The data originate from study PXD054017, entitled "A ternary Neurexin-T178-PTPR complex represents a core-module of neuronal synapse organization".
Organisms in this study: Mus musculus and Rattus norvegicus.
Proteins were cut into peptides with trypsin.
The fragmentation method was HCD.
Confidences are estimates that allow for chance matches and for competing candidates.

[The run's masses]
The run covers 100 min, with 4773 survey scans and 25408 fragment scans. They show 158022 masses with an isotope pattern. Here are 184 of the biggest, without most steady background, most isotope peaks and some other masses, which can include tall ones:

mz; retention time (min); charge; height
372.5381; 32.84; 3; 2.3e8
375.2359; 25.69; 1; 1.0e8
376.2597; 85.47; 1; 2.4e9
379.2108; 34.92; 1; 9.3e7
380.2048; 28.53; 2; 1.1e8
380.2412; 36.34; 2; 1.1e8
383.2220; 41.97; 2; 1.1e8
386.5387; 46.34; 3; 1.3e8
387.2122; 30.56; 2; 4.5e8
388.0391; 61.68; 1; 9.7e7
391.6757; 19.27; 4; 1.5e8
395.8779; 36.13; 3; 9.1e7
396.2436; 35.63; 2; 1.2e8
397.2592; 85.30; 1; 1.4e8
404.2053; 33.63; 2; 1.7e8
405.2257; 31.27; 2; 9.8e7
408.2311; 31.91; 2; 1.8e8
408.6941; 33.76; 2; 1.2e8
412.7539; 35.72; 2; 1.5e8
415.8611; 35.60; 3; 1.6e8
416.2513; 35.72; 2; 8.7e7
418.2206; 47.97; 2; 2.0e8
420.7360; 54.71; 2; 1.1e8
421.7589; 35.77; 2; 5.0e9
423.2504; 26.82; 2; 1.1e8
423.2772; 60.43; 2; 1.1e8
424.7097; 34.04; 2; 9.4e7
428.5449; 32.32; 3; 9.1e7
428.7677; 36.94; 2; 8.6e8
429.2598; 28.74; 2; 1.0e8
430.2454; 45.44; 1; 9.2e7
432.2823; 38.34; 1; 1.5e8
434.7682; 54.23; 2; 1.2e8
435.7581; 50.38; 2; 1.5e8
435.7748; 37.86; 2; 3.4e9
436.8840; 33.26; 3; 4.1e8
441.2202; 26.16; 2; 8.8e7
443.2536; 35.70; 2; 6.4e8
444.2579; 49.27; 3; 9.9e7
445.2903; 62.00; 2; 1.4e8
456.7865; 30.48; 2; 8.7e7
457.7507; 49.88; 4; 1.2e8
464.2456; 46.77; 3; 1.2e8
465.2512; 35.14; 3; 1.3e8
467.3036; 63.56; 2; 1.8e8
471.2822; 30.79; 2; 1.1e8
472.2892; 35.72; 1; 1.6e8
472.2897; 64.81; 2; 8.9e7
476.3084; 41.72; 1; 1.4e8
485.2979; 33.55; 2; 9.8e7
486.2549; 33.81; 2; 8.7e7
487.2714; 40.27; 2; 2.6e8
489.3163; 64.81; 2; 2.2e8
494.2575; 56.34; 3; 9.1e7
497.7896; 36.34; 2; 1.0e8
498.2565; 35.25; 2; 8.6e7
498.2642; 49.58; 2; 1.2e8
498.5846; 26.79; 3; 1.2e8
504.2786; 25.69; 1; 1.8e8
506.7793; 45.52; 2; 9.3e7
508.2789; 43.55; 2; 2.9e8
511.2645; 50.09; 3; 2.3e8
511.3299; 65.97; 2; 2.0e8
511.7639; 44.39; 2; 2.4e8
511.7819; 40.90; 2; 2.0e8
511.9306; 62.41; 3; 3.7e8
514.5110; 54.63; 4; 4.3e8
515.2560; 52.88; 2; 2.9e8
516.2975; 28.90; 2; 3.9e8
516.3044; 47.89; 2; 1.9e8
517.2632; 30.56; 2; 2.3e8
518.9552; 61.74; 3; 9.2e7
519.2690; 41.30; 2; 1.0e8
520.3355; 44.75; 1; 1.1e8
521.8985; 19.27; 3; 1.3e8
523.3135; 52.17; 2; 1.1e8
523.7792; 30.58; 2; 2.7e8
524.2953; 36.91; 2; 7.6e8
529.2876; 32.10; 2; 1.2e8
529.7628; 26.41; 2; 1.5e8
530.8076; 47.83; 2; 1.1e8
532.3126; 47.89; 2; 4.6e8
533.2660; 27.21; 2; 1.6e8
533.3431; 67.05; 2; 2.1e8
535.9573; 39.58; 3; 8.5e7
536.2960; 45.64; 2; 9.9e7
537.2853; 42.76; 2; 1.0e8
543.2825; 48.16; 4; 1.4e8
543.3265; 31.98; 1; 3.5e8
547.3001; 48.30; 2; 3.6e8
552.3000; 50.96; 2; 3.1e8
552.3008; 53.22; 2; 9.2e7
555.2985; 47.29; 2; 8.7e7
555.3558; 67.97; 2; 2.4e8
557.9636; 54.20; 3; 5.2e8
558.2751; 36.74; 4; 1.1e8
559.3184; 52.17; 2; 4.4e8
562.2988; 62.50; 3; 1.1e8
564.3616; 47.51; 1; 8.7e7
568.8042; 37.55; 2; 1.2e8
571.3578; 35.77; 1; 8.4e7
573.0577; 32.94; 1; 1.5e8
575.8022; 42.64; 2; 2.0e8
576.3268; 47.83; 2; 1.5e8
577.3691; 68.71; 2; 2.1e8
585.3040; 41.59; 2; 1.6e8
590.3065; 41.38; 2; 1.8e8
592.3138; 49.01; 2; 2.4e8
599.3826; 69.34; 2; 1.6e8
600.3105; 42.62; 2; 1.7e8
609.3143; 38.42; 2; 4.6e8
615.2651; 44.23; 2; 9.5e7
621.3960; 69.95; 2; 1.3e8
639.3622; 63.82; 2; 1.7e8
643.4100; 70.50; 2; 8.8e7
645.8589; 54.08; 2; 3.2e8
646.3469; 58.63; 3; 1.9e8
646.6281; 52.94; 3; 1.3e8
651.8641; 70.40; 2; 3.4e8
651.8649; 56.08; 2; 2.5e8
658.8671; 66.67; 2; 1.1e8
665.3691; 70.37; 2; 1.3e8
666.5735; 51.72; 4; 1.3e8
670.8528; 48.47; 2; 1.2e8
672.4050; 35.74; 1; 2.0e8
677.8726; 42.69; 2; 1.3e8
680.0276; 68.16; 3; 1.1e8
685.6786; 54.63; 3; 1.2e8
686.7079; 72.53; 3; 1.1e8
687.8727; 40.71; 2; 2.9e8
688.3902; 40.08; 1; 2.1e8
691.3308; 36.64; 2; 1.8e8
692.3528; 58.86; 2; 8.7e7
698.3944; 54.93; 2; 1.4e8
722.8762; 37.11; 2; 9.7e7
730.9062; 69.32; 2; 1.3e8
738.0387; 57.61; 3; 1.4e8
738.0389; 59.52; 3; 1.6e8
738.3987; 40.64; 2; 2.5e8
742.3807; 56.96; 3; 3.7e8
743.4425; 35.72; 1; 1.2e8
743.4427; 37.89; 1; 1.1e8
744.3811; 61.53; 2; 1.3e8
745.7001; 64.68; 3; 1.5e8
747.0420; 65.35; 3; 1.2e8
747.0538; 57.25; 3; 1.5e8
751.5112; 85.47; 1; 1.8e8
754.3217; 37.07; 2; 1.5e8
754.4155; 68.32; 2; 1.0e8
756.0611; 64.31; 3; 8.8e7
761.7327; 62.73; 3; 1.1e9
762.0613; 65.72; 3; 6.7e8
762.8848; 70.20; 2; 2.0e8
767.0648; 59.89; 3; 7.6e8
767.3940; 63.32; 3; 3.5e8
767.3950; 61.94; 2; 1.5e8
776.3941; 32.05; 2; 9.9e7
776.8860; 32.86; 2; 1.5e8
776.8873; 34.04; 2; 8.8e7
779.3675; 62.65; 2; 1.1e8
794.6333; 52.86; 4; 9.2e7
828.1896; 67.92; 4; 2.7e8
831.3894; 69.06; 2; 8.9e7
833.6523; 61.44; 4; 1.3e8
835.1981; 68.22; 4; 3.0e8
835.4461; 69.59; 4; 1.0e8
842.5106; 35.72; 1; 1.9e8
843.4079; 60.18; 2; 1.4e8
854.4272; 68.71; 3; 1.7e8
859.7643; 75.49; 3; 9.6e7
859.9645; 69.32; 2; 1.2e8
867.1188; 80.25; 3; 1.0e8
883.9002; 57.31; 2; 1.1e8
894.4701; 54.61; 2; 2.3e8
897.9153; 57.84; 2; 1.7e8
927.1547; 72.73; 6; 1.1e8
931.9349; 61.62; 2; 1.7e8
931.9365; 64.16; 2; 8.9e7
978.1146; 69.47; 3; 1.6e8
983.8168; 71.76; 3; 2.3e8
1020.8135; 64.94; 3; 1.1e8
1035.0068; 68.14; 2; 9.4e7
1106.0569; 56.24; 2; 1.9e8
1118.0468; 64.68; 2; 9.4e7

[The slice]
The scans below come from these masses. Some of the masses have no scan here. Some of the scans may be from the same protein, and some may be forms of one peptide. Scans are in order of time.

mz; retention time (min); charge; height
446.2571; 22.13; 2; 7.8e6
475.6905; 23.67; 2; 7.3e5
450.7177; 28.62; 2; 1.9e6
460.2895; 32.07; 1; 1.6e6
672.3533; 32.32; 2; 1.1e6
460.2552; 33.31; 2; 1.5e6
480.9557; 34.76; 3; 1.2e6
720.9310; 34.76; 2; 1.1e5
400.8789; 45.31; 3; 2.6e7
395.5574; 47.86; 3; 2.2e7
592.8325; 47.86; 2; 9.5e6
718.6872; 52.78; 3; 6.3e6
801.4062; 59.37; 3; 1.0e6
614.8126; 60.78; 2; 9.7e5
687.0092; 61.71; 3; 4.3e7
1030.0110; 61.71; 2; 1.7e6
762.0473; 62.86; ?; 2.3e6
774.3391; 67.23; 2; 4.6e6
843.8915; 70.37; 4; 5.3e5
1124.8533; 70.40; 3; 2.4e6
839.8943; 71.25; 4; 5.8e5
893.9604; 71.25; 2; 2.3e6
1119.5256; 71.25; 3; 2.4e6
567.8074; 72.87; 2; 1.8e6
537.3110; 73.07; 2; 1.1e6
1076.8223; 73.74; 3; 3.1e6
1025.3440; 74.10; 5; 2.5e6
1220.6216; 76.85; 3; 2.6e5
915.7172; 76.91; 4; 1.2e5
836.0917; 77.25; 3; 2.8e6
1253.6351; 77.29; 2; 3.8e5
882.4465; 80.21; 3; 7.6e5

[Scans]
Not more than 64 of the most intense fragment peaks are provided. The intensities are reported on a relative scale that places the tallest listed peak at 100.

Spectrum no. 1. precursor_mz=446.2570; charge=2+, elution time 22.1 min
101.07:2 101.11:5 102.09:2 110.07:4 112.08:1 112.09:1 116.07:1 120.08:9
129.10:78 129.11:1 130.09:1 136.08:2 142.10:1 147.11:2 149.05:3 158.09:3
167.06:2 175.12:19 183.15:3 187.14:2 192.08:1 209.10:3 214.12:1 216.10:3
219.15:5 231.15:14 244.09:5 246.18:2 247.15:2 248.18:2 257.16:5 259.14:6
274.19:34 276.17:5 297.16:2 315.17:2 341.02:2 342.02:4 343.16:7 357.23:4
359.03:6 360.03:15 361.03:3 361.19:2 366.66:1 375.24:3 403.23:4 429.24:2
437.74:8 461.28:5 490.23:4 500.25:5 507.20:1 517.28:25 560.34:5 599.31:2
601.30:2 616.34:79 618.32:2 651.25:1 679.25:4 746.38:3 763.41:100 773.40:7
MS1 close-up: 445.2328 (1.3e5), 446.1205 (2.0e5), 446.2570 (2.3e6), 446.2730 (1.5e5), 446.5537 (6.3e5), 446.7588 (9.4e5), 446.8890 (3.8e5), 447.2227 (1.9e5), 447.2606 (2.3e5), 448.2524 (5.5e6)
Peaks accounted for: 175.12 (y1), 274.19 (y2), 403.23 (y3), 517.28 (y4), 259.14 (y4^2+), 616.34 (y5), 763.41 (y6), 276.17 (b2), 375.24 (b3), 618.32 (b5), 158.09 (y1-NH3), 257.16 (y2-NH3), 500.25 (y4-NH3), 599.31 (y5-NH3), 746.38 (y6-NH3), 357.23 (b3-H2O), 601.30 (b5-NH3), 101.11 (a1), 248.18 (a2), 437.74 (prec-NH3^2+), 214.12 (int(VN)), 216.10 (int(NE-CO)), 219.15 (int(FV-CO)), 244.09 (int(NE)), 247.15 (int(FV)), 343.16 (int(VNE)), 361.19 (int(FVN)), 490.23 (int(FVNE)), 112.09 (imm R-NH3), 120.08 (imm F), 129.11 (imm R)
Hits:
1) KFVNEVR (0.99)
Source protein: V-type proton ATPase 116 kDa subunit a 1 (Atp6v0a1, P25286, Rattus norvegicus) (or a close relative)

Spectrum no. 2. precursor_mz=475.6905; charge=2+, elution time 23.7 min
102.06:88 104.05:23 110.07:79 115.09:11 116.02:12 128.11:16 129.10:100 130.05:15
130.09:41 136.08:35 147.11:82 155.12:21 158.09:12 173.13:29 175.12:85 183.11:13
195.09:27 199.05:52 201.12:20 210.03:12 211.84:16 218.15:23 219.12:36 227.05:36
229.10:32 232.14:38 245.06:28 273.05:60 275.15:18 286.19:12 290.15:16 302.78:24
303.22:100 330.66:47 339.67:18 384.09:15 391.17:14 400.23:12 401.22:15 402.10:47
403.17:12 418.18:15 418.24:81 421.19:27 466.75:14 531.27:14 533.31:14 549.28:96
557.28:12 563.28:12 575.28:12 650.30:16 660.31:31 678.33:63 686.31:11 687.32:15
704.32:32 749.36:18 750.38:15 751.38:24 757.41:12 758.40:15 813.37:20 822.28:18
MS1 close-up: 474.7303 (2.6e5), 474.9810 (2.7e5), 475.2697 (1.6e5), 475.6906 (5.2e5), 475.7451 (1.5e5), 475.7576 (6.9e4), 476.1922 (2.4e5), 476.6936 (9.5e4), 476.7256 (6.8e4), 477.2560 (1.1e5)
Peaks accounted for: 147.11 (y1), 303.22 (y2), 418.24 (y3), 549.28 (y4), 275.15 (y4^2+), 678.33 (y5), 339.67 (y5^2+), 273.05 (b2), 402.10 (b3), 129.10 (y1-H2O), 130.09 (y1-NH3), 286.19 (y2-NH3), 400.23 (y3-H2O), 401.22 (y3-NH3), 531.27 (y4-H2O), 660.31 (y5-H2O), 330.66 (y5-H2O^2+), 384.09 (b3-H2O), 116.02 (a1), 245.06 (a2), 102.06 (imm E), 104.05 (imm M)
Hits:
1) C(pyrocam)EEMDRK (0.75)
Source protein: V-type proton ATPase 116 kDa subunit a 1 (Atp6v0a1, P25286, Rattus norvegicus), if the peptide is right

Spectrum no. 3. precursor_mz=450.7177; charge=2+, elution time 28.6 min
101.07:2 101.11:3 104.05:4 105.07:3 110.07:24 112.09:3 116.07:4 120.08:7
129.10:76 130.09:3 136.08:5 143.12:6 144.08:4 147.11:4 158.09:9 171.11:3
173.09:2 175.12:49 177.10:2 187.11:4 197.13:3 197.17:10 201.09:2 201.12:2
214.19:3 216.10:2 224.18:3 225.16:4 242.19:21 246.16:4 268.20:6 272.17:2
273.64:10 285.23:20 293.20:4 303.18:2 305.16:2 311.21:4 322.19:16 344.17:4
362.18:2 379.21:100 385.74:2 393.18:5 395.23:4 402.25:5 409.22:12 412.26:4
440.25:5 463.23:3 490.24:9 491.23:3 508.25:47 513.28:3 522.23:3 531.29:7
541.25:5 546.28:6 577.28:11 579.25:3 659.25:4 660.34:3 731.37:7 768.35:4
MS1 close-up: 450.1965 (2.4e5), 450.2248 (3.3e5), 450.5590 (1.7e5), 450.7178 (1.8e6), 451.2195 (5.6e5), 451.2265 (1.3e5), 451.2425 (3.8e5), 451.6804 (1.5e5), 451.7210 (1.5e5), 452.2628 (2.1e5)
Peaks accounted for: 175.12 (y1), 322.19 (y2), 379.21 (y3), 508.25 (y4), 659.25 (y5), 242.19 (b2), 393.18 (b3), 522.23 (b4), 579.25 (b5), 158.09 (y1-NH3), 305.16 (y2-NH3), 362.18 (y3-NH3), 490.24 (y4-H2O), 491.23 (y4-NH3), 224.18 (b2-H2O), 225.16 (b2-NH3), 101.11 (a1), 214.19 (a2), 112.09 (imm R-NH3), 120.08 (imm F)
Hits:
1) KIC(triox)EGFR (0.90)
Source protein: V-type proton ATPase 116 kDa subunit a 1 (Atp6v0a1, P25286, Rattus norvegicus)

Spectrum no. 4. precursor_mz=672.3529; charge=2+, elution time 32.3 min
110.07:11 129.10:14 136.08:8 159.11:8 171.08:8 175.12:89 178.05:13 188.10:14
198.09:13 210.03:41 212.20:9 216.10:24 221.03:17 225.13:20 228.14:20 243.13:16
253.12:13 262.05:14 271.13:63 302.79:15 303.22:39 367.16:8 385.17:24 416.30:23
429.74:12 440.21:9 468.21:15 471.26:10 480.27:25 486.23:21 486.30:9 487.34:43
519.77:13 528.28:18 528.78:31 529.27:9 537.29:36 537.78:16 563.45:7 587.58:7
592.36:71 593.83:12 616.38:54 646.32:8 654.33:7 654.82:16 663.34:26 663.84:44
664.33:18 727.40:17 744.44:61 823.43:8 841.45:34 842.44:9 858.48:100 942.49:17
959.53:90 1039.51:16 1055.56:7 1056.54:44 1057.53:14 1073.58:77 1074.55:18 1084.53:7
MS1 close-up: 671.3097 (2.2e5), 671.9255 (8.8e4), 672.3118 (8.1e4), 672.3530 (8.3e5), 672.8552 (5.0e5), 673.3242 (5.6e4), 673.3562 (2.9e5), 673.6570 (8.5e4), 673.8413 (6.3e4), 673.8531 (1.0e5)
Peaks accounted for: 175.12 (y1), 303.22 (y2), 416.30 (y3), 487.34 (y4), 616.38 (y5), 744.44 (y6), 858.48 (y7), 429.74 (y7^2+), 959.53 (y8), 480.27 (y8^2+), 1073.58 (y9), 537.29 (y9^2+), 593.83 (y10^2+), 271.13 (b2), 385.17 (b3), 486.23 (b4), 727.40 (y6-NH3), 841.45 (y7-NH3), 471.26 (y8-H2O^2+), 1055.56 (y9-H2O), 1056.54 (y9-NH3), 528.28 (y9-H2O^2+), 528.78 (y9-NH3^2+), 253.12 (b2-H2O), 367.16 (b3-H2O), 468.21 (b4-H2O), 243.13 (a2), 663.34 (prec-H2O^2+), 663.84 (prec-NH3^2+), 188.10 (int(NT-CO)), 216.10 (int(NT)), 228.14 (int(IN))
Hits:
1) (fo)-EINTNQEALKR (0.90)
Source protein: V-type proton ATPase 116 kDa subunit a 1 (Atp6v0a1, P25286, Rattus norvegicus)

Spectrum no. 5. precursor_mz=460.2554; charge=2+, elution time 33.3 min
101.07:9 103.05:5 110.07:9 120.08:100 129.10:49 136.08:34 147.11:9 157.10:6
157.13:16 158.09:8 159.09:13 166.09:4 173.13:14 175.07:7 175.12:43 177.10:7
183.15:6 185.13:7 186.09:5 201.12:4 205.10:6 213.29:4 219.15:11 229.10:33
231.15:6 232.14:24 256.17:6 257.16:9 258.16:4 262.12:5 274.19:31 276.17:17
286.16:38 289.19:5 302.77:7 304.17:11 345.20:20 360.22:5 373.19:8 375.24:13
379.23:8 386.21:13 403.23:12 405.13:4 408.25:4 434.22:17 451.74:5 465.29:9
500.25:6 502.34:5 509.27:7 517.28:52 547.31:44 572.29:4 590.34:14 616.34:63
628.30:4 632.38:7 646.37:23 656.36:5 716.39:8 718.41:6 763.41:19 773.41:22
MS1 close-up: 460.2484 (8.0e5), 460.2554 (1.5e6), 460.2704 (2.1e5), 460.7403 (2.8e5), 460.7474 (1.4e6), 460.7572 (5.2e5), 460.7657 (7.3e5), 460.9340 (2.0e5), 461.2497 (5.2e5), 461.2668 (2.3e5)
Relative to scan 1, this peptide measures about 28.00 Da heavier. Recurring here: scan 1's y1, y2, y5 and y6. Shifted by that mass: that scan's b2 to 304.17, b3 to 403.23.
Peaks accounted for: 175.12 (y1), 274.19 (y2), 616.34 (y5), 763.41 (y6), 157.10 (b1), 304.17 (b2), 403.23 (b3), 517.28 (b4), 158.09 (y1-NH3), 257.16 (y2-NH3), 286.16 (b2-H2O), 500.25 (b4-NH3), 129.10 (a1), 276.17 (a2), 375.24 (a3), 451.74 (prec-NH3^2+), 120.08 (imm F)
Hits:
1) (fo)-KFVNEVR (0.80)
2) K(fo)FVNEVR (0.05)
Source protein: V-type proton ATPase 116 kDa subunit a 1 (Atp6v0a1, P25286, Rattus norvegicus) (or a close relative)

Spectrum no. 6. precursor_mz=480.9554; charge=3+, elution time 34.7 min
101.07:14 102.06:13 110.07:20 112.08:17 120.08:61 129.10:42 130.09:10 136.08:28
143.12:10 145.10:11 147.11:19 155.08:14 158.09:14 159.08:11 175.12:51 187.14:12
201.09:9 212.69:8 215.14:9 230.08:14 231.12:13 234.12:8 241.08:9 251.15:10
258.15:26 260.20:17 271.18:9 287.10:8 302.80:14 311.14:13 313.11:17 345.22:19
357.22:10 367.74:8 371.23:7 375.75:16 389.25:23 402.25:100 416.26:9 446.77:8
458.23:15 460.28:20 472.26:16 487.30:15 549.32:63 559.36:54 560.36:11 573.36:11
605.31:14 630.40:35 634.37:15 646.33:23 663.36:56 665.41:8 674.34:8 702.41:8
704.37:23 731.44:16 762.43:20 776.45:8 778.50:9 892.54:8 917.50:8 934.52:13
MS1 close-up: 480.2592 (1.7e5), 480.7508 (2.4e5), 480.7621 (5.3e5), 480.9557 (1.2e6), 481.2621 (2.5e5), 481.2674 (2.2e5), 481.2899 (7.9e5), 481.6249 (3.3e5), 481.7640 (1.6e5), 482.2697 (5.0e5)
Peaks accounted for: 175.12 (y1), 345.22 (y3), 402.25 (y4), 549.32 (y5), 663.36 (y6), 776.45 (y7), 934.52 (y9), 129.10 (b2^2+), 665.41 (b6), 778.50 (b7), 892.54 (b8), 446.77 (b8^2+), 158.09 (y1-NH3), 271.18 (y2-NH3), 646.33 (y6-NH3), 917.50 (y9-NH3), 159.08 (int(GT)), 187.14 (int(TL-CO)), 215.14 (int(TL)), 251.15 (int(HL)), 110.07 (imm H), 120.08 (imm F)
Hits:
1) KKHLGTLNFGGIR (0.99)
Source protein: V-type proton ATPase 116 kDa subunit a 1 (Atp6v0a1, P25286, Rattus norvegicus)

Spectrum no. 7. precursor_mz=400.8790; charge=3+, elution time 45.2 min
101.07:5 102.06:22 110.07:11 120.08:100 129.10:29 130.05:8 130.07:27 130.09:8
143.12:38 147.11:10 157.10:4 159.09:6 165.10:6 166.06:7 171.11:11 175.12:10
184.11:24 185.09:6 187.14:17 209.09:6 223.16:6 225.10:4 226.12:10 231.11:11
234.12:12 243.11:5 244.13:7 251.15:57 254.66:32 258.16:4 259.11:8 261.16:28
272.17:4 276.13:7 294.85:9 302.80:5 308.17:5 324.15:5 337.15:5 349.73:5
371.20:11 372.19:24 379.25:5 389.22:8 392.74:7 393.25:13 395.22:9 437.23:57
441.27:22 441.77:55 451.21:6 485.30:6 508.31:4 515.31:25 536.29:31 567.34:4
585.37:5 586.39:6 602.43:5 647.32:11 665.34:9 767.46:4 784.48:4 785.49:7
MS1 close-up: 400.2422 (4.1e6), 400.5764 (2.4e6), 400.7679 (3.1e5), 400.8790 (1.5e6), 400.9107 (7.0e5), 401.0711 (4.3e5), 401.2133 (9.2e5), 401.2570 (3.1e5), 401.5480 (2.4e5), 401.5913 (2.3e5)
Peaks accounted for: 147.11 (y1), 261.16 (y2), 389.22 (y3), 251.15 (b2), 437.23 (b3), 665.34 (b5), 129.10 (y1-H2O), 130.09 (y1-NH3), 244.13 (y2-NH3), 371.20 (y3-H2O), 372.19 (y3-NH3), 223.16 (a2), 243.11 (int(QN)), 276.13 (int(FQ)), 324.15 (int(HW)), 101.07 (imm Q), 102.06 (imm E), 110.07 (imm H), 120.08 (imm F), 159.09 (imm W)
Hits:
1) LHWVEFQNK (0.99)
Source protein: V-type proton ATPase 116 kDa subunit a 1 (Atp6v0a1, P25286, Rattus norvegicus) (or a close relative)

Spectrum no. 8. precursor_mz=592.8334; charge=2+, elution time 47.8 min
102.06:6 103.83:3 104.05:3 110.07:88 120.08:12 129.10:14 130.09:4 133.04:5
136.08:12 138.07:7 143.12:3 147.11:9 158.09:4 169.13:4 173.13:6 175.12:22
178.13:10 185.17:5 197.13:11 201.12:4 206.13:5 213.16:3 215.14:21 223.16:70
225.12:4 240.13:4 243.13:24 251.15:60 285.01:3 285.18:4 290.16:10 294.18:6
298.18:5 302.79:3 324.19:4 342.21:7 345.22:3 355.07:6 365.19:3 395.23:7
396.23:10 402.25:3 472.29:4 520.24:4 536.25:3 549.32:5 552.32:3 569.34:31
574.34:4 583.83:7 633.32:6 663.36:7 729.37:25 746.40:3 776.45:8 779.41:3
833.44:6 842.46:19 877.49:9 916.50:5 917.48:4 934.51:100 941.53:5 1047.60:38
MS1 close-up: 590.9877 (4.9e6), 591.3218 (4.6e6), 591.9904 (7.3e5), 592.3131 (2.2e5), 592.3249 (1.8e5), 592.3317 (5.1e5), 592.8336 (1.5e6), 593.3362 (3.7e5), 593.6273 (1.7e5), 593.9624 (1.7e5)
Compared with scan 6, this peptide measures about 256.19 Da lighter. Recurring here: that scan's y1, y3, y4, y5, y6, y7 and y9.
Peaks accounted for: 175.12 (y1), 345.22 (y3), 402.25 (y4), 549.32 (y5), 663.36 (y6), 776.45 (y7), 877.49 (y8), 934.51 (y9), 1047.60 (y10), 251.15 (b2), 158.09 (y1-NH3), 916.50 (y9-H2O), 917.48 (y9-NH3), 290.16 (b3-H2O), 223.16 (a2), 583.83 (prec-H2O^2+), 197.13 (int(TL-H2O)), 215.14 (int(TL)), 110.07 (imm H), 120.08 (imm F)
Hits:
1) HLGTLNFGGIR (0.99)
Source protein: V-type proton ATPase 116 kDa subunit a 1 (Atp6v0a1, P25286, Rattus norvegicus)

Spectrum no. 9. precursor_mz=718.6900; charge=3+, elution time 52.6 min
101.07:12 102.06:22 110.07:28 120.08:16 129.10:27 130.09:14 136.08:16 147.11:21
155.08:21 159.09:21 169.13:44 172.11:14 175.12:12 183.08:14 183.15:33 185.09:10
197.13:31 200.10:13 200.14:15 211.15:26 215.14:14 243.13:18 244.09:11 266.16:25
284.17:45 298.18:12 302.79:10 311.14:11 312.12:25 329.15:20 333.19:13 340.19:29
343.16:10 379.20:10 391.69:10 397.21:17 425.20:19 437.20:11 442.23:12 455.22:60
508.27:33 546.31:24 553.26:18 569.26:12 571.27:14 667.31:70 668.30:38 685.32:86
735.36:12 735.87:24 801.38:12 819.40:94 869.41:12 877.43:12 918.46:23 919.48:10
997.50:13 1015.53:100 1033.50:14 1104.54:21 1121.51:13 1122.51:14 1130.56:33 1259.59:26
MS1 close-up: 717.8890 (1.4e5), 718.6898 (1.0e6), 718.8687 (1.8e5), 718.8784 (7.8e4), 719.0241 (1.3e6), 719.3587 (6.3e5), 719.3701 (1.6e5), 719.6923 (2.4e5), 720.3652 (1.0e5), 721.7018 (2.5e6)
Peaks accounted for: 147.11 (y1), 284.17 (y2), 546.31 (y4), 819.40 (y7), 1015.53 (y9), 508.27 (y9^2+), 1130.56 (y10), 1259.59 (y11), 200.10 (b2), 329.15 (b3), 442.23 (b4), 571.27 (b5), 685.32 (b6), 129.10 (y1-H2O), 130.09 (y1-NH3), 266.16 (y2-H2O), 183.08 (b2-NH3), 311.14 (b3-H2O), 312.12 (b3-NH3), 425.20 (b4-NH3), 553.26 (b5-H2O), 667.31 (b6-H2O), 1121.51 (b10-H2O), 101.07 (a1), 172.11 (a2), 169.13 (int(PV-CO)), 183.15 (int(PL-CO)), 197.13 (int(PV)), 211.15 (int(PL)), 215.14 (int(EI-CO)), 243.13 (int(EI)), 244.09 (int(EN)), 298.18 (int(PVT)), 340.19 (int(PLE)), 455.22 (int(PLED)), 102.06 (imm E), 110.07 (imm H), 136.08 (imm Y), 1122.51 (b10-H2O isotope)
Hits:
1) QAEIENPLEDPVTGDYVHK (0.99)
Source protein: V-type proton ATPase 116 kDa subunit a 1 (Atp6v0a1, P25286, Rattus norvegicus)

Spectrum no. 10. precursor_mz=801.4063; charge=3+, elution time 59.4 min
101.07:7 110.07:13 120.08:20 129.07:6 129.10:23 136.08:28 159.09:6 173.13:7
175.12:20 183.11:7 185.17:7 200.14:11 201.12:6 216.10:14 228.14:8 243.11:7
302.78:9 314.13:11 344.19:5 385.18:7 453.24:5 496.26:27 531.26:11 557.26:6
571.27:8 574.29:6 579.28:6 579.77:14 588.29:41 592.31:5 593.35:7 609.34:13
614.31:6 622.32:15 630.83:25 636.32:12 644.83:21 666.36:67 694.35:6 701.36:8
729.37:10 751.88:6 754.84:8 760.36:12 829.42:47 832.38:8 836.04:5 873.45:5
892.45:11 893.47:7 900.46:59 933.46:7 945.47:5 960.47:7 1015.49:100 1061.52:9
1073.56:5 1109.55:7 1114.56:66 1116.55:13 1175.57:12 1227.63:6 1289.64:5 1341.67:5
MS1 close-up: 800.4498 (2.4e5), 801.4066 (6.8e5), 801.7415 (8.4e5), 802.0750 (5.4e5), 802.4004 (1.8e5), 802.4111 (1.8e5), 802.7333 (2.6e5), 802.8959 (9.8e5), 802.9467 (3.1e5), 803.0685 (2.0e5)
Peaks accounted for: 175.12 (y1), 496.26 (y4), 609.34 (y5), 666.36 (y6), 829.42 (y7), 900.46 (y8), 1015.49 (y9), 1114.56 (y10), 1341.67 (y12), 216.10 (b2), 344.19 (b3), 592.31 (b5), 729.37 (b6), 933.46 (b8), 1061.52 (b9), 531.26 (b9^2+), 1175.57 (b10), 588.29 (b10^2+), 644.83 (b11^2+), 751.88 (b13^2+), 579.28 (b10-H2O^2+), 579.77 (b10-NH3^2+), 636.32 (b11-NH3^2+), 945.47 (b17-NH3^2+), 200.14 (int(NI-CO)), 228.14 (int(NI)), 243.11 (int(QN)), 101.07 (imm Q), 110.07 (imm H), 120.08 (imm F), 136.08 (imm Y)
Hits:
1) TNKFTHGFQNIVDAYGIGTYR (0.99)
Source protein: V-type proton ATPase 116 kDa subunit a 1 (Atp6v0a1, P25286, Rattus norvegicus)

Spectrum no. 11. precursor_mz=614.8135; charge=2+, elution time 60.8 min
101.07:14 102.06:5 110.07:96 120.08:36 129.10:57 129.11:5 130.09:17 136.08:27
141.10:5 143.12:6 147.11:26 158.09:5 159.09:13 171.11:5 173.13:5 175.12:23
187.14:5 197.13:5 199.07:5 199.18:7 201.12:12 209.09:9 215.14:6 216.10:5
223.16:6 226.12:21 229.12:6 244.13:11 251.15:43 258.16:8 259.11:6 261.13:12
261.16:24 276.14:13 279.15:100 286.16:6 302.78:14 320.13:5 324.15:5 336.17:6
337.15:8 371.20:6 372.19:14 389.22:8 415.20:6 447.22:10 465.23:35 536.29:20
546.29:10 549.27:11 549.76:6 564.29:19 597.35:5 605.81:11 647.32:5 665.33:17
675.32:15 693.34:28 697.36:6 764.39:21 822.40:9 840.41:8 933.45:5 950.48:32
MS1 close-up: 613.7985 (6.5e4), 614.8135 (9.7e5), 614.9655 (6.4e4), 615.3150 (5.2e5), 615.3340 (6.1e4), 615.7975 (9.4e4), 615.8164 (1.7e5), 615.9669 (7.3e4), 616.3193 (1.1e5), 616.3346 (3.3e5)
Against scan 7, the neutral mass is about 28.00 Da heavier. The peaks in common include that scan's y1 and y3. Moved by the same mass: scan 7's b2 to 279.15, b3 to 465.23, b5 to 693.34.
Peaks accounted for: 147.11 (y1), 389.22 (y3), 536.29 (y4), 665.33 (y5), 764.39 (y6), 950.48 (y7), 279.15 (b2), 465.23 (b3), 564.29 (b4), 693.34 (b5), 840.41 (b6), 129.10 (y1-H2O), 130.09 (y1-NH3), 244.13 (y2-NH3), 372.19 (y3-NH3), 647.32 (y5-H2O), 933.45 (y7-NH3), 261.13 (b2-H2O), 447.22 (b3-H2O), 546.29 (b4-H2O), 675.32 (b5-H2O), 822.40 (b6-H2O), 251.15 (a2), 605.81 (prec-H2O^2+), 201.12 (int(VE-CO)), 229.12 (int(VE)), 258.16 (int(WV-CO)), 276.14 (int(FQ)), 286.16 (int(WV)), 324.15 (int(HW)), 101.07 (imm Q), 102.06 (imm E), 110.07 (imm H), 120.08 (imm F), 159.09 (imm W)
Hits:
1) (fo)-LHWVEFQNK (0.85)
Source protein: V-type proton ATPase 116 kDa subunit a 1 (Atp6v0a1, P25286, Rattus norvegicus) (or a close relative)

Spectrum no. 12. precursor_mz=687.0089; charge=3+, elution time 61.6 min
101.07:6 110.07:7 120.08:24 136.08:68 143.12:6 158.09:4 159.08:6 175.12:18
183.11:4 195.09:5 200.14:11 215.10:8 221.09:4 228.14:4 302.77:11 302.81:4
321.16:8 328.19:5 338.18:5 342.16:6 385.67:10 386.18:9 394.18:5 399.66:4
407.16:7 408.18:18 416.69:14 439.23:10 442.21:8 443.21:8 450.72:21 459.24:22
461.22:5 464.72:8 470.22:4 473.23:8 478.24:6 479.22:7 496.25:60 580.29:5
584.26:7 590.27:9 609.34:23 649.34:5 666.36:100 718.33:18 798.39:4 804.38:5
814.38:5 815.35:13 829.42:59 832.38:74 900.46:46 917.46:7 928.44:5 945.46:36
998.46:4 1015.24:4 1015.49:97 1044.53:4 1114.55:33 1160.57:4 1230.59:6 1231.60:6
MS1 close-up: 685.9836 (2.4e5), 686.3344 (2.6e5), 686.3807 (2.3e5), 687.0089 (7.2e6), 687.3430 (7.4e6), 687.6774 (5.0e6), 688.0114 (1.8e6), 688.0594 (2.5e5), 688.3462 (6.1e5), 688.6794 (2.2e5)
Against scan 10, this peptide measures about 343.19 Da lighter. The peaks in common include that scan's y1, y4, y5, y6, y7, y8, y9 and y10. Moved by the same mass, divided by the ion's charge: scan 10's b8 to 590.27 (b5 here), b9 to 718.33 (b6 here), b10 to 832.38 (b7 here), b10^2+ to 416.69 (b7^2+ here), b11^2+ to 473.23 (b8^2+ here).
Peaks accounted for: 175.12 (y1), 338.18 (y2), 439.23 (y3), 496.25 (y4), 609.34 (y5), 666.36 (y6), 829.42 (y7), 900.46 (y8), 1015.49 (y9), 1114.55 (y10), 443.21 (b4), 590.27 (b5), 718.33 (b6), 832.38 (b7), 416.69 (b7^2+), 945.46 (b8), 473.23 (b8^2+), 1044.53 (b9), 580.29 (b10^2+), 1230.59 (b11), 158.09 (y1-NH3), 321.16 (y2-NH3), 478.24 (y4-H2O), 479.22 (y4-NH3), 649.34 (y6-NH3), 998.46 (y9-NH3), 815.35 (b7-NH3), 408.18 (b7-NH3^2+), 928.44 (b8-NH3), 464.72 (b8-NH3^2+), 804.38 (a7), 917.46 (a8), 159.08 (int(GT)), 195.09 (int(HG)), 200.14 (int(NI-CO)), 215.10 (int(VD)), 221.09 (int(YG)), 228.14 (int(NI)), 328.19 (int(IVD)), 342.16 (int(HGF)), 407.16 (int(DAYG)), 470.22 (int(HGFQ)), 101.07 (imm Q), 110.07 (imm H), 120.08 (imm F), 136.08 (imm Y), 1231.60 (b11 isotope)
Hits:
1) FTHGFQNIVDAYGIGTYR (0.99)
Source protein: V-type proton ATPase 116 kDa subunit a 1 (Atp6v0a1, P25286, Rattus norvegicus)

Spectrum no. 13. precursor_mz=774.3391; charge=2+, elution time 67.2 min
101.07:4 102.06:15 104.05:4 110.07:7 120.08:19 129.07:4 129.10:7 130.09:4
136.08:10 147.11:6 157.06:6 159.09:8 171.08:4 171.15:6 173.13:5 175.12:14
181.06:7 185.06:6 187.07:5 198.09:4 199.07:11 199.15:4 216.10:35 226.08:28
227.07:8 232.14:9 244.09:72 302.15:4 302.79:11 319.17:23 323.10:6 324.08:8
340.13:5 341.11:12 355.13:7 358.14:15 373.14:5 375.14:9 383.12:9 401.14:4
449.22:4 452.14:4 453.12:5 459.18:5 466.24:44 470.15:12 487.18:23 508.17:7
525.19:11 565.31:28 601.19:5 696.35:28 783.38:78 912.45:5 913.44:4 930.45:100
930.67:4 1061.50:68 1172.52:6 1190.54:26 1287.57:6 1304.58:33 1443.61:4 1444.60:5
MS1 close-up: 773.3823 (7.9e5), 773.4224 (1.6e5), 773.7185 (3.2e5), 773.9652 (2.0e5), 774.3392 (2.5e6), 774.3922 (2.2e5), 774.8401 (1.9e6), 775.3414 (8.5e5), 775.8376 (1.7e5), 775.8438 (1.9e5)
Peaks accounted for: 175.12 (y1), 232.14 (y2), 319.17 (y3), 466.24 (y4), 565.31 (y5), 696.35 (y6), 783.38 (y7), 930.45 (y8), 1061.50 (y9), 1190.54 (y10), 1304.58 (y11), 244.09 (b2), 358.14 (b3), 487.18 (b4), 302.15 (y3-NH3), 449.22 (y4-NH3), 912.45 (y8-H2O), 913.44 (y8-NH3), 1172.52 (y10-H2O), 226.08 (b2-H2O), 227.07 (b2-NH3), 340.13 (b3-H2O), 341.11 (b3-NH3), 470.15 (b4-NH3), 601.19 (b5-NH3), 216.10 (a2), 459.18 (a4), 355.13 (int(ENE-H2O)), 373.14 (int(ENE)), 375.14 (int(NEM)), 102.06 (imm E), 104.05 (imm M), 120.08 (imm F)
Hits:
1) NENEMFSMVFSGR (0.99)
Source protein: V-type proton ATPase 116 kDa subunit a 1 (Atp6v0a1, P25286, Rattus norvegicus)

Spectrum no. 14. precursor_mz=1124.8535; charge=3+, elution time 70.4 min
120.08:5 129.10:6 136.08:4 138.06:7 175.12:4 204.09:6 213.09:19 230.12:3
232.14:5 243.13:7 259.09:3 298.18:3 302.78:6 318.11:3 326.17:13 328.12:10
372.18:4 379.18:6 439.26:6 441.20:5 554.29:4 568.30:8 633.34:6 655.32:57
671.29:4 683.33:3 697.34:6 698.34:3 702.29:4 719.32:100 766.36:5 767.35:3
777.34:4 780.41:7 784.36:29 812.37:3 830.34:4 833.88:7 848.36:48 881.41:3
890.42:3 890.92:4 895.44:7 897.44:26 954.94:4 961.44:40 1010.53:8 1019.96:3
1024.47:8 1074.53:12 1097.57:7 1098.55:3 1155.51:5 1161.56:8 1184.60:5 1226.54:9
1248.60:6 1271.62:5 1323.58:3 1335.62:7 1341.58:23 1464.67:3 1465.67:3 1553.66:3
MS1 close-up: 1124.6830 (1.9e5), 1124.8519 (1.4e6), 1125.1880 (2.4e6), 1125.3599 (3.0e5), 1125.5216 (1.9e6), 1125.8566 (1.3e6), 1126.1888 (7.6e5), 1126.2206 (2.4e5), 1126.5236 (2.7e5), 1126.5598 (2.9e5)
Peaks accounted for: 175.12 (y1), 232.14 (y2), 379.18 (y3), 719.32 (y6), 848.36 (y7), 961.44 (y8), 1074.53 (y9), 1161.56 (y10), 1248.60 (y11), 1335.62 (y12), 1464.67 (y13), 633.34 (b5), 780.41 (b6), 895.44 (b7), 1024.47 (b8), 1155.51 (b9), 1226.54 (b10), 1341.58 (b11), 671.29 (b11^2+), 1553.66 (b13), 777.34 (b13^2+), 833.88 (b14^2+), 890.42 (b15^2+), 954.94 (b16^2+), 655.32 (y6-CH4SO), 702.29 (y6-NH3), 784.36 (y7-CH4SO), 830.34 (y7-H2O), 897.44 (y8-CH4SO), 1010.53 (y9-CH4SO), 1097.57 (y10-CH4SO), 1271.62 (y12-CH4SO), 1323.58 (b11-H2O), 881.41 (b15-H2O^2+), 213.09 (int(DP)), 230.12 (int(TQ)), 243.13 (int(LE)), 259.09 (int(EE)), 318.11 (int(MAD)), 326.17 (int(PDL)), 328.12 (int(DPD)), 372.18 (int(LEE)), 439.26 (int(PDLL)), 441.20 (int(DPDL)), 568.30 (int(PDLLE)), 697.34 (int(PDLLEE)), 120.08 (imm F), 890.92 (b15^2+ isotope), 1465.67 (y13 isotope)
Hits:
1) KTQQFFDEMADPDLLEESSSLLEPNEM(ox)GR (0.99)
Source protein: V-type proton ATPase 116 kDa subunit a 1 (Atp6v0a1, P25286, Rattus norvegicus)

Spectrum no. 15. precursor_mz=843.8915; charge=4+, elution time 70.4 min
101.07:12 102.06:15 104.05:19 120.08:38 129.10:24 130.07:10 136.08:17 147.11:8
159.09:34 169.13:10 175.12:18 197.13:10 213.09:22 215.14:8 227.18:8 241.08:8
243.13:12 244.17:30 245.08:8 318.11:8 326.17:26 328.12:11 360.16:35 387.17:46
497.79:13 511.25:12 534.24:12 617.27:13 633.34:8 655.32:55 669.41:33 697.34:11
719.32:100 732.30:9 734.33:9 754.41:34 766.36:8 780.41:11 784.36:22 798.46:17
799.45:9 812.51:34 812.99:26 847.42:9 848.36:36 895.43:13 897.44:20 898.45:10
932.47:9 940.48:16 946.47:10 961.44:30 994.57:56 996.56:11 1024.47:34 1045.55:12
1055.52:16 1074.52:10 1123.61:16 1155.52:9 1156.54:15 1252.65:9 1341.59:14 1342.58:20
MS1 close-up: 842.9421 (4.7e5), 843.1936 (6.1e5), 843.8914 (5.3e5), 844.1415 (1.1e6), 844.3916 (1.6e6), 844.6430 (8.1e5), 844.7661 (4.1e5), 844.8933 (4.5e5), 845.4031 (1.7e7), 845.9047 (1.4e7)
The same neutral mass as scan 14, at another charge and at about the same time. Recurring here: that scan's b8, b9, b11, y1, y6, y7, y8 and y9.
Peaks accounted for: 175.12 (y1), 719.32 (y6), 360.16 (y6^2+), 848.36 (y7), 961.44 (y8), 1074.52 (y9), 633.34 (b5), 780.41 (b6), 895.43 (b7), 1024.47 (b8), 1155.52 (b9), 1341.59 (b11), 655.32 (y6-CH4SO), 784.36 (y7-CH4SO), 897.44 (y8-CH4SO), 318.11 (int(MAD)), 326.17 (int(PDL)), 328.12 (int(DPD)), 697.34 (int(PDLLEE)), 101.07 (imm Q), 102.06 (imm E), 104.05 (imm M), 120.08 (imm F)
Hits:
1) KTQQFFDEMADPDLLEESSSLLEPNEM(ox)GR (0.90)
Source protein: V-type proton ATPase 116 kDa subunit a 1 (Atp6v0a1, P25286, Rattus norvegicus)

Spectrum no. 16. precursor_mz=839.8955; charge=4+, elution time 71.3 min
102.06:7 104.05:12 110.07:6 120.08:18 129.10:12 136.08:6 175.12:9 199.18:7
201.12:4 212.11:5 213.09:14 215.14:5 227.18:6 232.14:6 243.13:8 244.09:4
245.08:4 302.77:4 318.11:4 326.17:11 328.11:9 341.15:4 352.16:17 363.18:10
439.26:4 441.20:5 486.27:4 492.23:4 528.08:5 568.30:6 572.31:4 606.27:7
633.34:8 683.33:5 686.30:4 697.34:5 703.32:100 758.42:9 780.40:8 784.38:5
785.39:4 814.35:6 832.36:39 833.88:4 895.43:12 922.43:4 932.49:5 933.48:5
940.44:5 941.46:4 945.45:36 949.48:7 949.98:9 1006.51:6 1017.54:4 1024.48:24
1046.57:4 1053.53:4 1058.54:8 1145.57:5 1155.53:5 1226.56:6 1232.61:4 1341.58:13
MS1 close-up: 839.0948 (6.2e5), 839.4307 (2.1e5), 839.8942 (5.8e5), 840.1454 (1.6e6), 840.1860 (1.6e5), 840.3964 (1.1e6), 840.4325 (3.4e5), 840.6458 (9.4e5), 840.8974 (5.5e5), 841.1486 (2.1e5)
Against scan 15, this peptide measures about 15.98 Da lighter. Shared peaks include scan 15's b5, b6, b7, b8, b9, b11 and y1. Moved by the same mass, divided by the ion's charge: that scan's y6 to 703.32, y6^2+ to 352.16, y7 to 832.36, y8 to 945.45, y9 to 1058.54.
Peaks accounted for: 175.12 (y1), 232.14 (y2), 363.18 (y3), 492.23 (y4), 606.27 (y5), 703.32 (y6), 352.16 (y6^2+), 832.36 (y7), 945.45 (y8), 1058.54 (y9), 1145.57 (y10), 1232.61 (y11), 486.27 (b4), 633.34 (b5), 780.40 (b6), 895.43 (b7), 1024.48 (b8), 1155.53 (b9), 1226.56 (b10), 1341.58 (b11), 833.88 (b14^2+), 686.30 (y6-NH3), 814.35 (y7-H2O), 199.18 (int(LL-CO)), 201.12 (int(SL)), 212.11 (int(PN)), 213.09 (int(DP)), 215.14 (int(LE-CO)), 227.18 (int(LL)), 243.13 (int(LE)), 244.09 (int(NE)), 245.08 (int(DE)), 318.11 (int(MAD)), 326.17 (int(PDL)), 328.11 (int(DPD)), 341.15 (int(EPN)), 439.26 (int(PDLL)), 441.20 (int(DPDL)), 568.30 (int(PDLLE)), 697.34 (int(PDLLEE)), 102.06 (imm E), 104.05 (imm M), 120.08 (imm F)
Hits:
1) KTQQFFDEMADPDLLEESSSLLEPNEMGR (0.99)
Source protein: V-type proton ATPase 116 kDa subunit a 1 (Atp6v0a1, P25286, Rattus norvegicus)

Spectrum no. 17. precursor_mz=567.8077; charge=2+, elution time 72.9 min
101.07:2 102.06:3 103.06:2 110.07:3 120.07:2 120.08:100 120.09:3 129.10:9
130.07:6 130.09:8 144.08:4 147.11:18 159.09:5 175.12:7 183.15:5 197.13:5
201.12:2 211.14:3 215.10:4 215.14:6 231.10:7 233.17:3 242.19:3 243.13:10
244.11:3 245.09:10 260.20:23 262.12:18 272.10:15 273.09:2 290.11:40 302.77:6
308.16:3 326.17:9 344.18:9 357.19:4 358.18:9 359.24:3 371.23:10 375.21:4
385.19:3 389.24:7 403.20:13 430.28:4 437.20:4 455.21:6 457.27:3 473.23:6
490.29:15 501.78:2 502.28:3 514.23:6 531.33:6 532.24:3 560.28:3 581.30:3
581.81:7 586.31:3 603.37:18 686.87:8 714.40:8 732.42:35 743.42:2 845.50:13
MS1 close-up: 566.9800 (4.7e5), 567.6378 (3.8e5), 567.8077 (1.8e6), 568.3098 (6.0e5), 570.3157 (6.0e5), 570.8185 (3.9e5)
Peaks accounted for: 147.11 (y1), 260.20 (y2), 389.24 (y3), 490.29 (y4), 603.37 (y5), 732.42 (y6), 845.50 (y7), 290.11 (b2), 403.20 (b3), 532.24 (b4), 129.10 (y1-H2O), 130.09 (y1-NH3), 242.19 (y2-H2O), 371.23 (y3-H2O), 714.40 (y6-H2O), 272.10 (b2-H2O), 273.09 (b2-NH3), 385.19 (b3-H2O), 514.23 (b4-H2O), 262.12 (a2), 375.21 (a3), 197.13 (int(LT-H2O)), 215.14 (int(LT)), 231.10 (int(TE)), 243.13 (int(LE)), 326.17 (int(ELT-H2O)), 344.18 (int(ELT)), 473.23 (int(ELTE)), 102.06 (imm E), 120.08 (imm F)
Hits:
1) (fo)-NFLELTELK (0.80)
Source protein: V-type proton ATPase 116 kDa subunit a 1 (Atp6v0a1, P25286, Rattus norvegicus), if the peptide is right

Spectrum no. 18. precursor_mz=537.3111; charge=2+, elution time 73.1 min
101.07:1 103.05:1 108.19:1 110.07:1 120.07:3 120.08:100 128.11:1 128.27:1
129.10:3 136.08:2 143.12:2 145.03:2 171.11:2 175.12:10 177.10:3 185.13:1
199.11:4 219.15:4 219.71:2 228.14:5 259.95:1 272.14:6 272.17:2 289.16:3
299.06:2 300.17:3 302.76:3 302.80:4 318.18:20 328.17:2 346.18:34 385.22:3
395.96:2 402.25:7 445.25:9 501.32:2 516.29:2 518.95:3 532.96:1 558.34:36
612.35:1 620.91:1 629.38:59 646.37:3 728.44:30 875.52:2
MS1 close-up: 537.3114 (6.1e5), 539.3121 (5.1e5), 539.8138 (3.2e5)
Peaks accounted for: 175.12 (y1), 289.16 (y2), 402.25 (y3), 501.32 (y4), 558.34 (y5), 629.38 (y6), 728.44 (y7), 875.52 (y8), 199.11 (b2), 346.18 (b3), 445.25 (b4), 272.14 (y2-NH3), 385.22 (y3-NH3), 612.35 (y6-NH3), 328.17 (b3-H2O), 171.11 (a2), 318.18 (a3), 228.14 (int(IN)), 120.08 (imm F)
Hits:
1) (fo)-LGFVAGVINR (0.85)
Source protein: V-type proton ATPase 116 kDa subunit a 1 (Atp6v0a1, P25286, Rattus norvegicus)

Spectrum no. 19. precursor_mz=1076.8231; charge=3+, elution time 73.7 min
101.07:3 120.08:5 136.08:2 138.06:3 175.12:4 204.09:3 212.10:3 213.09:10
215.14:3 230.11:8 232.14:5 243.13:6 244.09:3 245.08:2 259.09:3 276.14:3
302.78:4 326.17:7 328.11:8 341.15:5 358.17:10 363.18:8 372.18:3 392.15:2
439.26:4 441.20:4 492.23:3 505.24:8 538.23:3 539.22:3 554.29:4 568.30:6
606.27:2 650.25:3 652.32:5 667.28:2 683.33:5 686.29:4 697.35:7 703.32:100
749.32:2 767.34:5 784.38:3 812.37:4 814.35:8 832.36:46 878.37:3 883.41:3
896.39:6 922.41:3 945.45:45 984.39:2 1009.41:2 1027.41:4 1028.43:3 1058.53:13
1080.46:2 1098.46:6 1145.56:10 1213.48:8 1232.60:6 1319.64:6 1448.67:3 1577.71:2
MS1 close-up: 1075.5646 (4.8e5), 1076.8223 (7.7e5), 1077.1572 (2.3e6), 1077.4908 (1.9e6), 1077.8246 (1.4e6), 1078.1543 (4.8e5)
Compared with scan 16, the neutral mass is about 128.11 Da lighter. Recurring here: that scan's y4, y5, y6, y7, y8, y9, y10 and y11. Moved by the same mass: scan 16's b4 to 358.17 (b3 here), b5 to 505.24 (b4 here), b8 to 896.39 (b7 here), b9 to 1027.41 (b8 here), b10 to 1098.46 (b9 here).
Peaks accounted for: 175.12 (y1), 232.14 (y2), 363.18 (y3), 492.23 (y4), 606.27 (y5), 703.32 (y6), 832.36 (y7), 945.45 (y8), 1058.53 (y9), 1145.56 (y10), 1232.60 (y11), 1319.64 (y12), 1448.67 (y13), 1577.71 (y14), 230.11 (b2), 358.17 (b3), 505.24 (b4), 652.32 (b5), 767.34 (b6), 896.39 (b7), 1027.41 (b8), 1098.46 (b9), 1213.48 (b10), 686.29 (y6-NH3), 814.35 (y7-H2O), 212.10 (b2-H2O), 213.09 (b2-NH3), 341.15 (b3-NH3), 878.37 (b7-H2O), 1009.41 (b8-H2O), 1080.46 (b9-H2O), 215.14 (int(LE-CO)), 243.13 (int(LE)), 244.09 (int(NE)), 245.08 (int(DE)), 259.09 (int(EE)), 276.14 (int(QF)), 326.17 (int(PDL)), 328.11 (int(DPD)), 372.18 (int(LEE)), 392.15 (int(FDE)), 439.26 (int(PDLL)), 441.20 (int(DPDL)), 538.23 (int(QFFD)), 568.30 (int(PDLLE)), 697.35 (int(PDLLEE)), 101.07 (imm Q), 120.08 (imm F)
Hits:
1) TQQFFDEMADPDLLEESSSLLEPNEMGR (0.99)
Source protein: V-type proton ATPase 116 kDa subunit a 1 (Atp6v0a1, P25286, Rattus norvegicus)

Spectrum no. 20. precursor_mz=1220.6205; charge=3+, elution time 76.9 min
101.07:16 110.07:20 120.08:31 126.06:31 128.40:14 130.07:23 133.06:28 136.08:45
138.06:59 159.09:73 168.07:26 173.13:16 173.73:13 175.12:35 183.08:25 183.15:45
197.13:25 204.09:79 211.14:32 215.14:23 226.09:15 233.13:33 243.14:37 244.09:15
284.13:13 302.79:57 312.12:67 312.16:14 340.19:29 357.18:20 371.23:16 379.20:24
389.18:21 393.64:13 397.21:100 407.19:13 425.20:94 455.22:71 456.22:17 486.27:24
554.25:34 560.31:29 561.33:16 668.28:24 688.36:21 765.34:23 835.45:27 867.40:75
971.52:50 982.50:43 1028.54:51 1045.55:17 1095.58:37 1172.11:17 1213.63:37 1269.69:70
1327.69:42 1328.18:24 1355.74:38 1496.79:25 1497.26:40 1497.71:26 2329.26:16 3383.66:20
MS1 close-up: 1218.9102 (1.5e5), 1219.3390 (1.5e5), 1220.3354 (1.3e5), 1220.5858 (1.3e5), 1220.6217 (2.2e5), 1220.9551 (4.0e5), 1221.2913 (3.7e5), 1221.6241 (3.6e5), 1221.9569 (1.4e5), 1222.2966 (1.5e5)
Peaks accounted for: 560.31 (y5), 688.36 (y6), 982.50 (y8), 1095.58 (y9), 1355.74 (y11), 1269.69 (y22^2+), 1496.79 (y26^2+), 183.08 (b2), 312.12 (b3), 425.20 (b4), 554.25 (b5), 668.28 (b6), 765.34 (b7), 371.23 (y3-NH3), 486.27 (y4-NH3), 243.14 (y4-H2O^2+), 407.19 (b4-H2O), 3383.66 (b30-NH3), 284.13 (a3), 397.21 (a4), 312.16 (int(DPV)), 340.19 (int(PLE)), 455.22 (int(PLED)), 101.07 (imm Q), 110.07 (imm H), 120.08 (imm F), 136.08 (imm Y)
Hits:
1) (pyro)-QAEIENPLEDPVTGDYVHKSVFIIFFQGDQLK (0.90)
Source protein: V-type proton ATPase 116 kDa subunit a 1 (Atp6v0a1, P25286, Rattus norvegicus)

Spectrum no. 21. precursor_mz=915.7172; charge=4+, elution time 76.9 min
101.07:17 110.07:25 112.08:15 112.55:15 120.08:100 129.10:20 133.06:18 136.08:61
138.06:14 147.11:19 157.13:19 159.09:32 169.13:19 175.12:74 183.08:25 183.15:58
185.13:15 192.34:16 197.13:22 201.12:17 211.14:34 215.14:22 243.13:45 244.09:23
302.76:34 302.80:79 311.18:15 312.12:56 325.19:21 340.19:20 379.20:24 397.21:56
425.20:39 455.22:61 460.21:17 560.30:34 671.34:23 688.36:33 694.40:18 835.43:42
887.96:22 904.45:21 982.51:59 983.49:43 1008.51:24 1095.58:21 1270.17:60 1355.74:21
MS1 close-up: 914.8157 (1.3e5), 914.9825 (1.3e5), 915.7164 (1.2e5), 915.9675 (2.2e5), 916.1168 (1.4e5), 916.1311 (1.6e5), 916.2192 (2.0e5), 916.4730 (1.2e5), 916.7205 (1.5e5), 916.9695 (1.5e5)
The same neutral mass as scan 20, in a different charge state and at about the same time. Shared peaks include that scan's b2, b3, b4, y5, y6, y8, y9 and y11.
Peaks accounted for: 147.11 (y1), 560.30 (y5), 688.36 (y6), 835.43 (y7), 982.51 (y8), 1095.58 (y9), 1355.74 (y11), 887.96 (y31^4+), 183.08 (b2), 312.12 (b3), 425.20 (b4), 129.10 (y1-H2O), 243.13 (y4-H2O^2+), 671.34 (y6-NH3), 397.21 (a4), 325.19 (int(NPL)), 340.19 (int(PLE)), 455.22 (int(PLED)), 101.07 (imm Q), 110.07 (imm H), 120.08 (imm F), 136.08 (imm Y)
Hits:
1) (pyro)-QAEIENPLEDPVTGDYVHKSVFIIFFQGDQLK (0.90)
Source protein: V-type proton ATPase 116 kDa subunit a 1 (Atp6v0a1, P25286, Rattus norvegicus)

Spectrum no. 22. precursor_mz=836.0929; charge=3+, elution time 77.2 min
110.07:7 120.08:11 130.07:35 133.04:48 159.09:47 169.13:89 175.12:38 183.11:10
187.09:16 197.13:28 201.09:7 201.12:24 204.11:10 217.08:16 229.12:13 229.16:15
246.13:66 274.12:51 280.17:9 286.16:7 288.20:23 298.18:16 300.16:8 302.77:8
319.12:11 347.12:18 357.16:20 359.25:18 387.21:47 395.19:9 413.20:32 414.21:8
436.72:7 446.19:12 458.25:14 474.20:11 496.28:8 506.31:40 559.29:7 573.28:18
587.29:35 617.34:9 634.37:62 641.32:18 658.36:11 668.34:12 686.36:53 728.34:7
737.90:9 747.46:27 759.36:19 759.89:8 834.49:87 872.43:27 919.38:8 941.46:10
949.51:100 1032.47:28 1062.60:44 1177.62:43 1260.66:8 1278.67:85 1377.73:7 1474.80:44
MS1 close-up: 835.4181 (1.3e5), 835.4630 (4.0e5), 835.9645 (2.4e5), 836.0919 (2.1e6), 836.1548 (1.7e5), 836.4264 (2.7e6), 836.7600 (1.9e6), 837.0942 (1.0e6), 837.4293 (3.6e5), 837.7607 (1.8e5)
Peaks accounted for: 175.12 (y1), 288.20 (y2), 506.31 (y4), 634.37 (y5), 747.46 (y6), 834.49 (y7), 949.51 (y8), 1062.60 (y9), 1177.62 (y10), 1278.67 (y11), 1377.73 (y12), 1474.80 (y13), 737.90 (y13^2+), 274.12 (b2), 387.21 (b3), 587.29 (b5), 686.36 (b6), 872.43 (b7), 1032.47 (b8), 617.34 (y5-NH3), 1260.66 (y11-H2O), 668.34 (b6-H2O), 133.04 (a1), 246.13 (a2), 658.36 (a6), 169.13 (int(PV-CO)), 183.11 (int(VT-H2O)), 197.13 (int(PV)), 201.09 (int(AE)), 201.12 (int(VT)), 217.08 (int(TD)), 229.12 (int(EV)), 280.17 (int(PVT-H2O)), 286.16 (int(VW)), 298.18 (int(PVT)), 300.16 (int(AEV)), 319.12 (int(WC(cam)-CO)), 347.12 (int(WC(cam))), 357.16 (int(C(cam)PV)), 446.19 (int(VWC(cam))), 641.32 (int(PVTDLD)), 120.08 (imm F), 159.09 (imm W)
Hits:
1) C(cam)LIAEVWC(cam)PVTDLDSIQFALR (0.99)
Source protein: V-type proton ATPase 116 kDa subunit a 1 (Atp6v0a1, P25286, Rattus norvegicus)

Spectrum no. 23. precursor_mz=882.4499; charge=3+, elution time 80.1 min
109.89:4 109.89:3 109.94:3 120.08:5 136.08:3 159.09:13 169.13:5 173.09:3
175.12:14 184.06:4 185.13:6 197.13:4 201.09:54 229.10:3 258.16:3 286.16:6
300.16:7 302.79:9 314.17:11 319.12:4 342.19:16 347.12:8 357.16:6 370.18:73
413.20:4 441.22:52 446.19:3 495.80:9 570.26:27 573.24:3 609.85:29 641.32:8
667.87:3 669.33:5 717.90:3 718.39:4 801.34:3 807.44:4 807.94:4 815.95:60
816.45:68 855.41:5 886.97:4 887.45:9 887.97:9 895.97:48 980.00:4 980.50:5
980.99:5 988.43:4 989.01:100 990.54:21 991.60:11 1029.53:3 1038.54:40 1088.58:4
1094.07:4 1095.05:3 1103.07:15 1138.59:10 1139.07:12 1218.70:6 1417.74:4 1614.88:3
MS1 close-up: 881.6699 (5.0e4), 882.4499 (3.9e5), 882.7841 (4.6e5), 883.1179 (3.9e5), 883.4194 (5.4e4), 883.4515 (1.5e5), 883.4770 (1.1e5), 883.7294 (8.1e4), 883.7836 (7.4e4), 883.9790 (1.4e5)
Peaks accounted for: 175.12 (y1), 495.80 (y8^2+), 1218.70 (y10), 609.85 (y10^2+), 717.90 (y12^2+), 815.95 (y14^2+), 895.97 (y15^2+), 989.01 (y16^2+), 1038.54 (y17^2+), 1103.07 (y18^2+), 1138.59 (y19^2+), 370.18 (b3), 441.22 (b4), 570.26 (b5), 669.33 (b6), 855.41 (b7), 1417.74 (y12-NH3), 807.44 (y14-NH3^2+), 887.45 (y15-NH3^2+), 980.00 (y16-H2O^2+), 980.50 (y16-NH3^2+), 1029.53 (y17-H2O^2+), 1094.07 (y18-H2O^2+), 229.10 (a2), 342.19 (a3), 169.13 (int(PV-CO)), 173.09 (int(AE-CO)), 185.13 (int(IA)), 197.13 (int(PV)), 201.09 (int(AE)), 258.16 (int(VW-CO)), 286.16 (int(VW)), 300.16 (int(AEV)), 314.17 (int(IAE)), 319.12 (int(WC(cam)-CO)), 347.12 (int(WC(cam))), 357.16 (int(C(cam)PV)), 413.20 (int(PVTD)), 446.19 (int(VWC(cam))), 641.32 (int(PVTDLD)), 120.08 (imm F), 159.09 (imm W), 807.94 (y14-NH3^2+ isotope), 816.45 (y14^2+ isotope)
Hits:
1) C(pyrocam)LIAEVWC(cam)PVTDLDSIQFALRR (0.40)
Source protein: V-type proton ATPase 116 kDa subunit a 1 (Atp6v0a1, P25286, Rattus norvegicus), if the peptide is right

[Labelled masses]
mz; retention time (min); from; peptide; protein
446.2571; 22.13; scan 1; KFVNEVR; Atp6v0a1 (or a close relative)
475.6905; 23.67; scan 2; C(pyrocam)EEMDRK (uncertain); Atp6v0a1, if the peptide is right
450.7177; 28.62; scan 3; KIC(triox)EGFR; Atp6v0a1
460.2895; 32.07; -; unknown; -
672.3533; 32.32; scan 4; (fo)-EINTNQEALKR; Atp6v0a1
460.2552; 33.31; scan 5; (fo)-KFVNEVR (site uncertain); Atp6v0a1 (or a close relative)
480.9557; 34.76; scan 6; KKHLGTLNFGGIR; Atp6v0a1
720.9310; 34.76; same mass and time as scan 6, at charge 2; KKHLGTLNFGGIR; Atp6v0a1
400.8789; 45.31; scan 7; LHWVEFQNK; Atp6v0a1 (or a close relative)
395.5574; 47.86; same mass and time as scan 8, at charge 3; HLGTLNFGGIR; Atp6v0a1
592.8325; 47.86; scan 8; HLGTLNFGGIR; Atp6v0a1
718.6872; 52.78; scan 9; QAEIENPLEDPVTGDYVHK; Atp6v0a1
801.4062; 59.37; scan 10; TNKFTHGFQNIVDAYGIGTYR; Atp6v0a1
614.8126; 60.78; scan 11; (fo)-LHWVEFQNK; Atp6v0a1 (or a close relative)
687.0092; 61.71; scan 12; FTHGFQNIVDAYGIGTYR; Atp6v0a1
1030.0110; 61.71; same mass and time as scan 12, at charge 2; FTHGFQNIVDAYGIGTYR; Atp6v0a1
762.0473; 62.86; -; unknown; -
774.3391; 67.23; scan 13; NENEMFSMVFSGR; Atp6v0a1
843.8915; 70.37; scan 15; KTQQFFDEMADPDLLEESSSLLEPNEM(ox)GR; Atp6v0a1
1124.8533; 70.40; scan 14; KTQQFFDEMADPDLLEESSSLLEPNEM(ox)GR; Atp6v0a1
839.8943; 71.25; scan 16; KTQQFFDEMADPDLLEESSSLLEPNEMGR; Atp6v0a1
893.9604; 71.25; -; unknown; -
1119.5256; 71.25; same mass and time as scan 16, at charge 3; KTQQFFDEMADPDLLEESSSLLEPNEMGR; Atp6v0a1
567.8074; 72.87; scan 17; (fo)-NFLELTELK (uncertain); Atp6v0a1, if the peptide is right
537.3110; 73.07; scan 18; (fo)-LGFVAGVINR; Atp6v0a1
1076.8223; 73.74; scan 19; TQQFFDEMADPDLLEESSSLLEPNEMGR; Atp6v0a1
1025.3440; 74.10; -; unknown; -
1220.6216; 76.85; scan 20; (pyro)-QAEIENPLEDPVTGDYVHKSVFIIFFQGDQLK; Atp6v0a1
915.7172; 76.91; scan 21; (pyro)-QAEIENPLEDPVTGDYVHKSVFIIFFQGDQLK; Atp6v0a1
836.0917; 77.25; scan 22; C(cam)LIAEVWC(cam)PVTDLDSIQFALR; Atp6v0a1
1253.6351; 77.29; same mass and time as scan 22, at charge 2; C(cam)LIAEVWC(cam)PVTDLDSIQFALR; Atp6v0a1
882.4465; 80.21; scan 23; C(pyrocam)LIAEVWC(cam)PVTDLDSIQFALRR (only a guess); Atp6v0a1, if the peptide is right

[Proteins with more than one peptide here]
- Scans 1, 3, 4, 5, 6, 7, 8, 9, 10, 11, 12, 13, 14, 15, 16, 18, 19, 20, 21 and 22: 15 peptides of V-type proton ATPase 116 kDa subunit a 1 (Atp6v0a1, P25286, Rattus norvegicus). These scans cover residues 50-56, 110-120, 134-162, 168-177, 199-230, 235-241, 318-338, 367-387, 435-447, 666-678 and 806-814 of its 838 residues. 2 of the peptides could also come from a close relative. Scans 2, 17 and 23 may belong here too.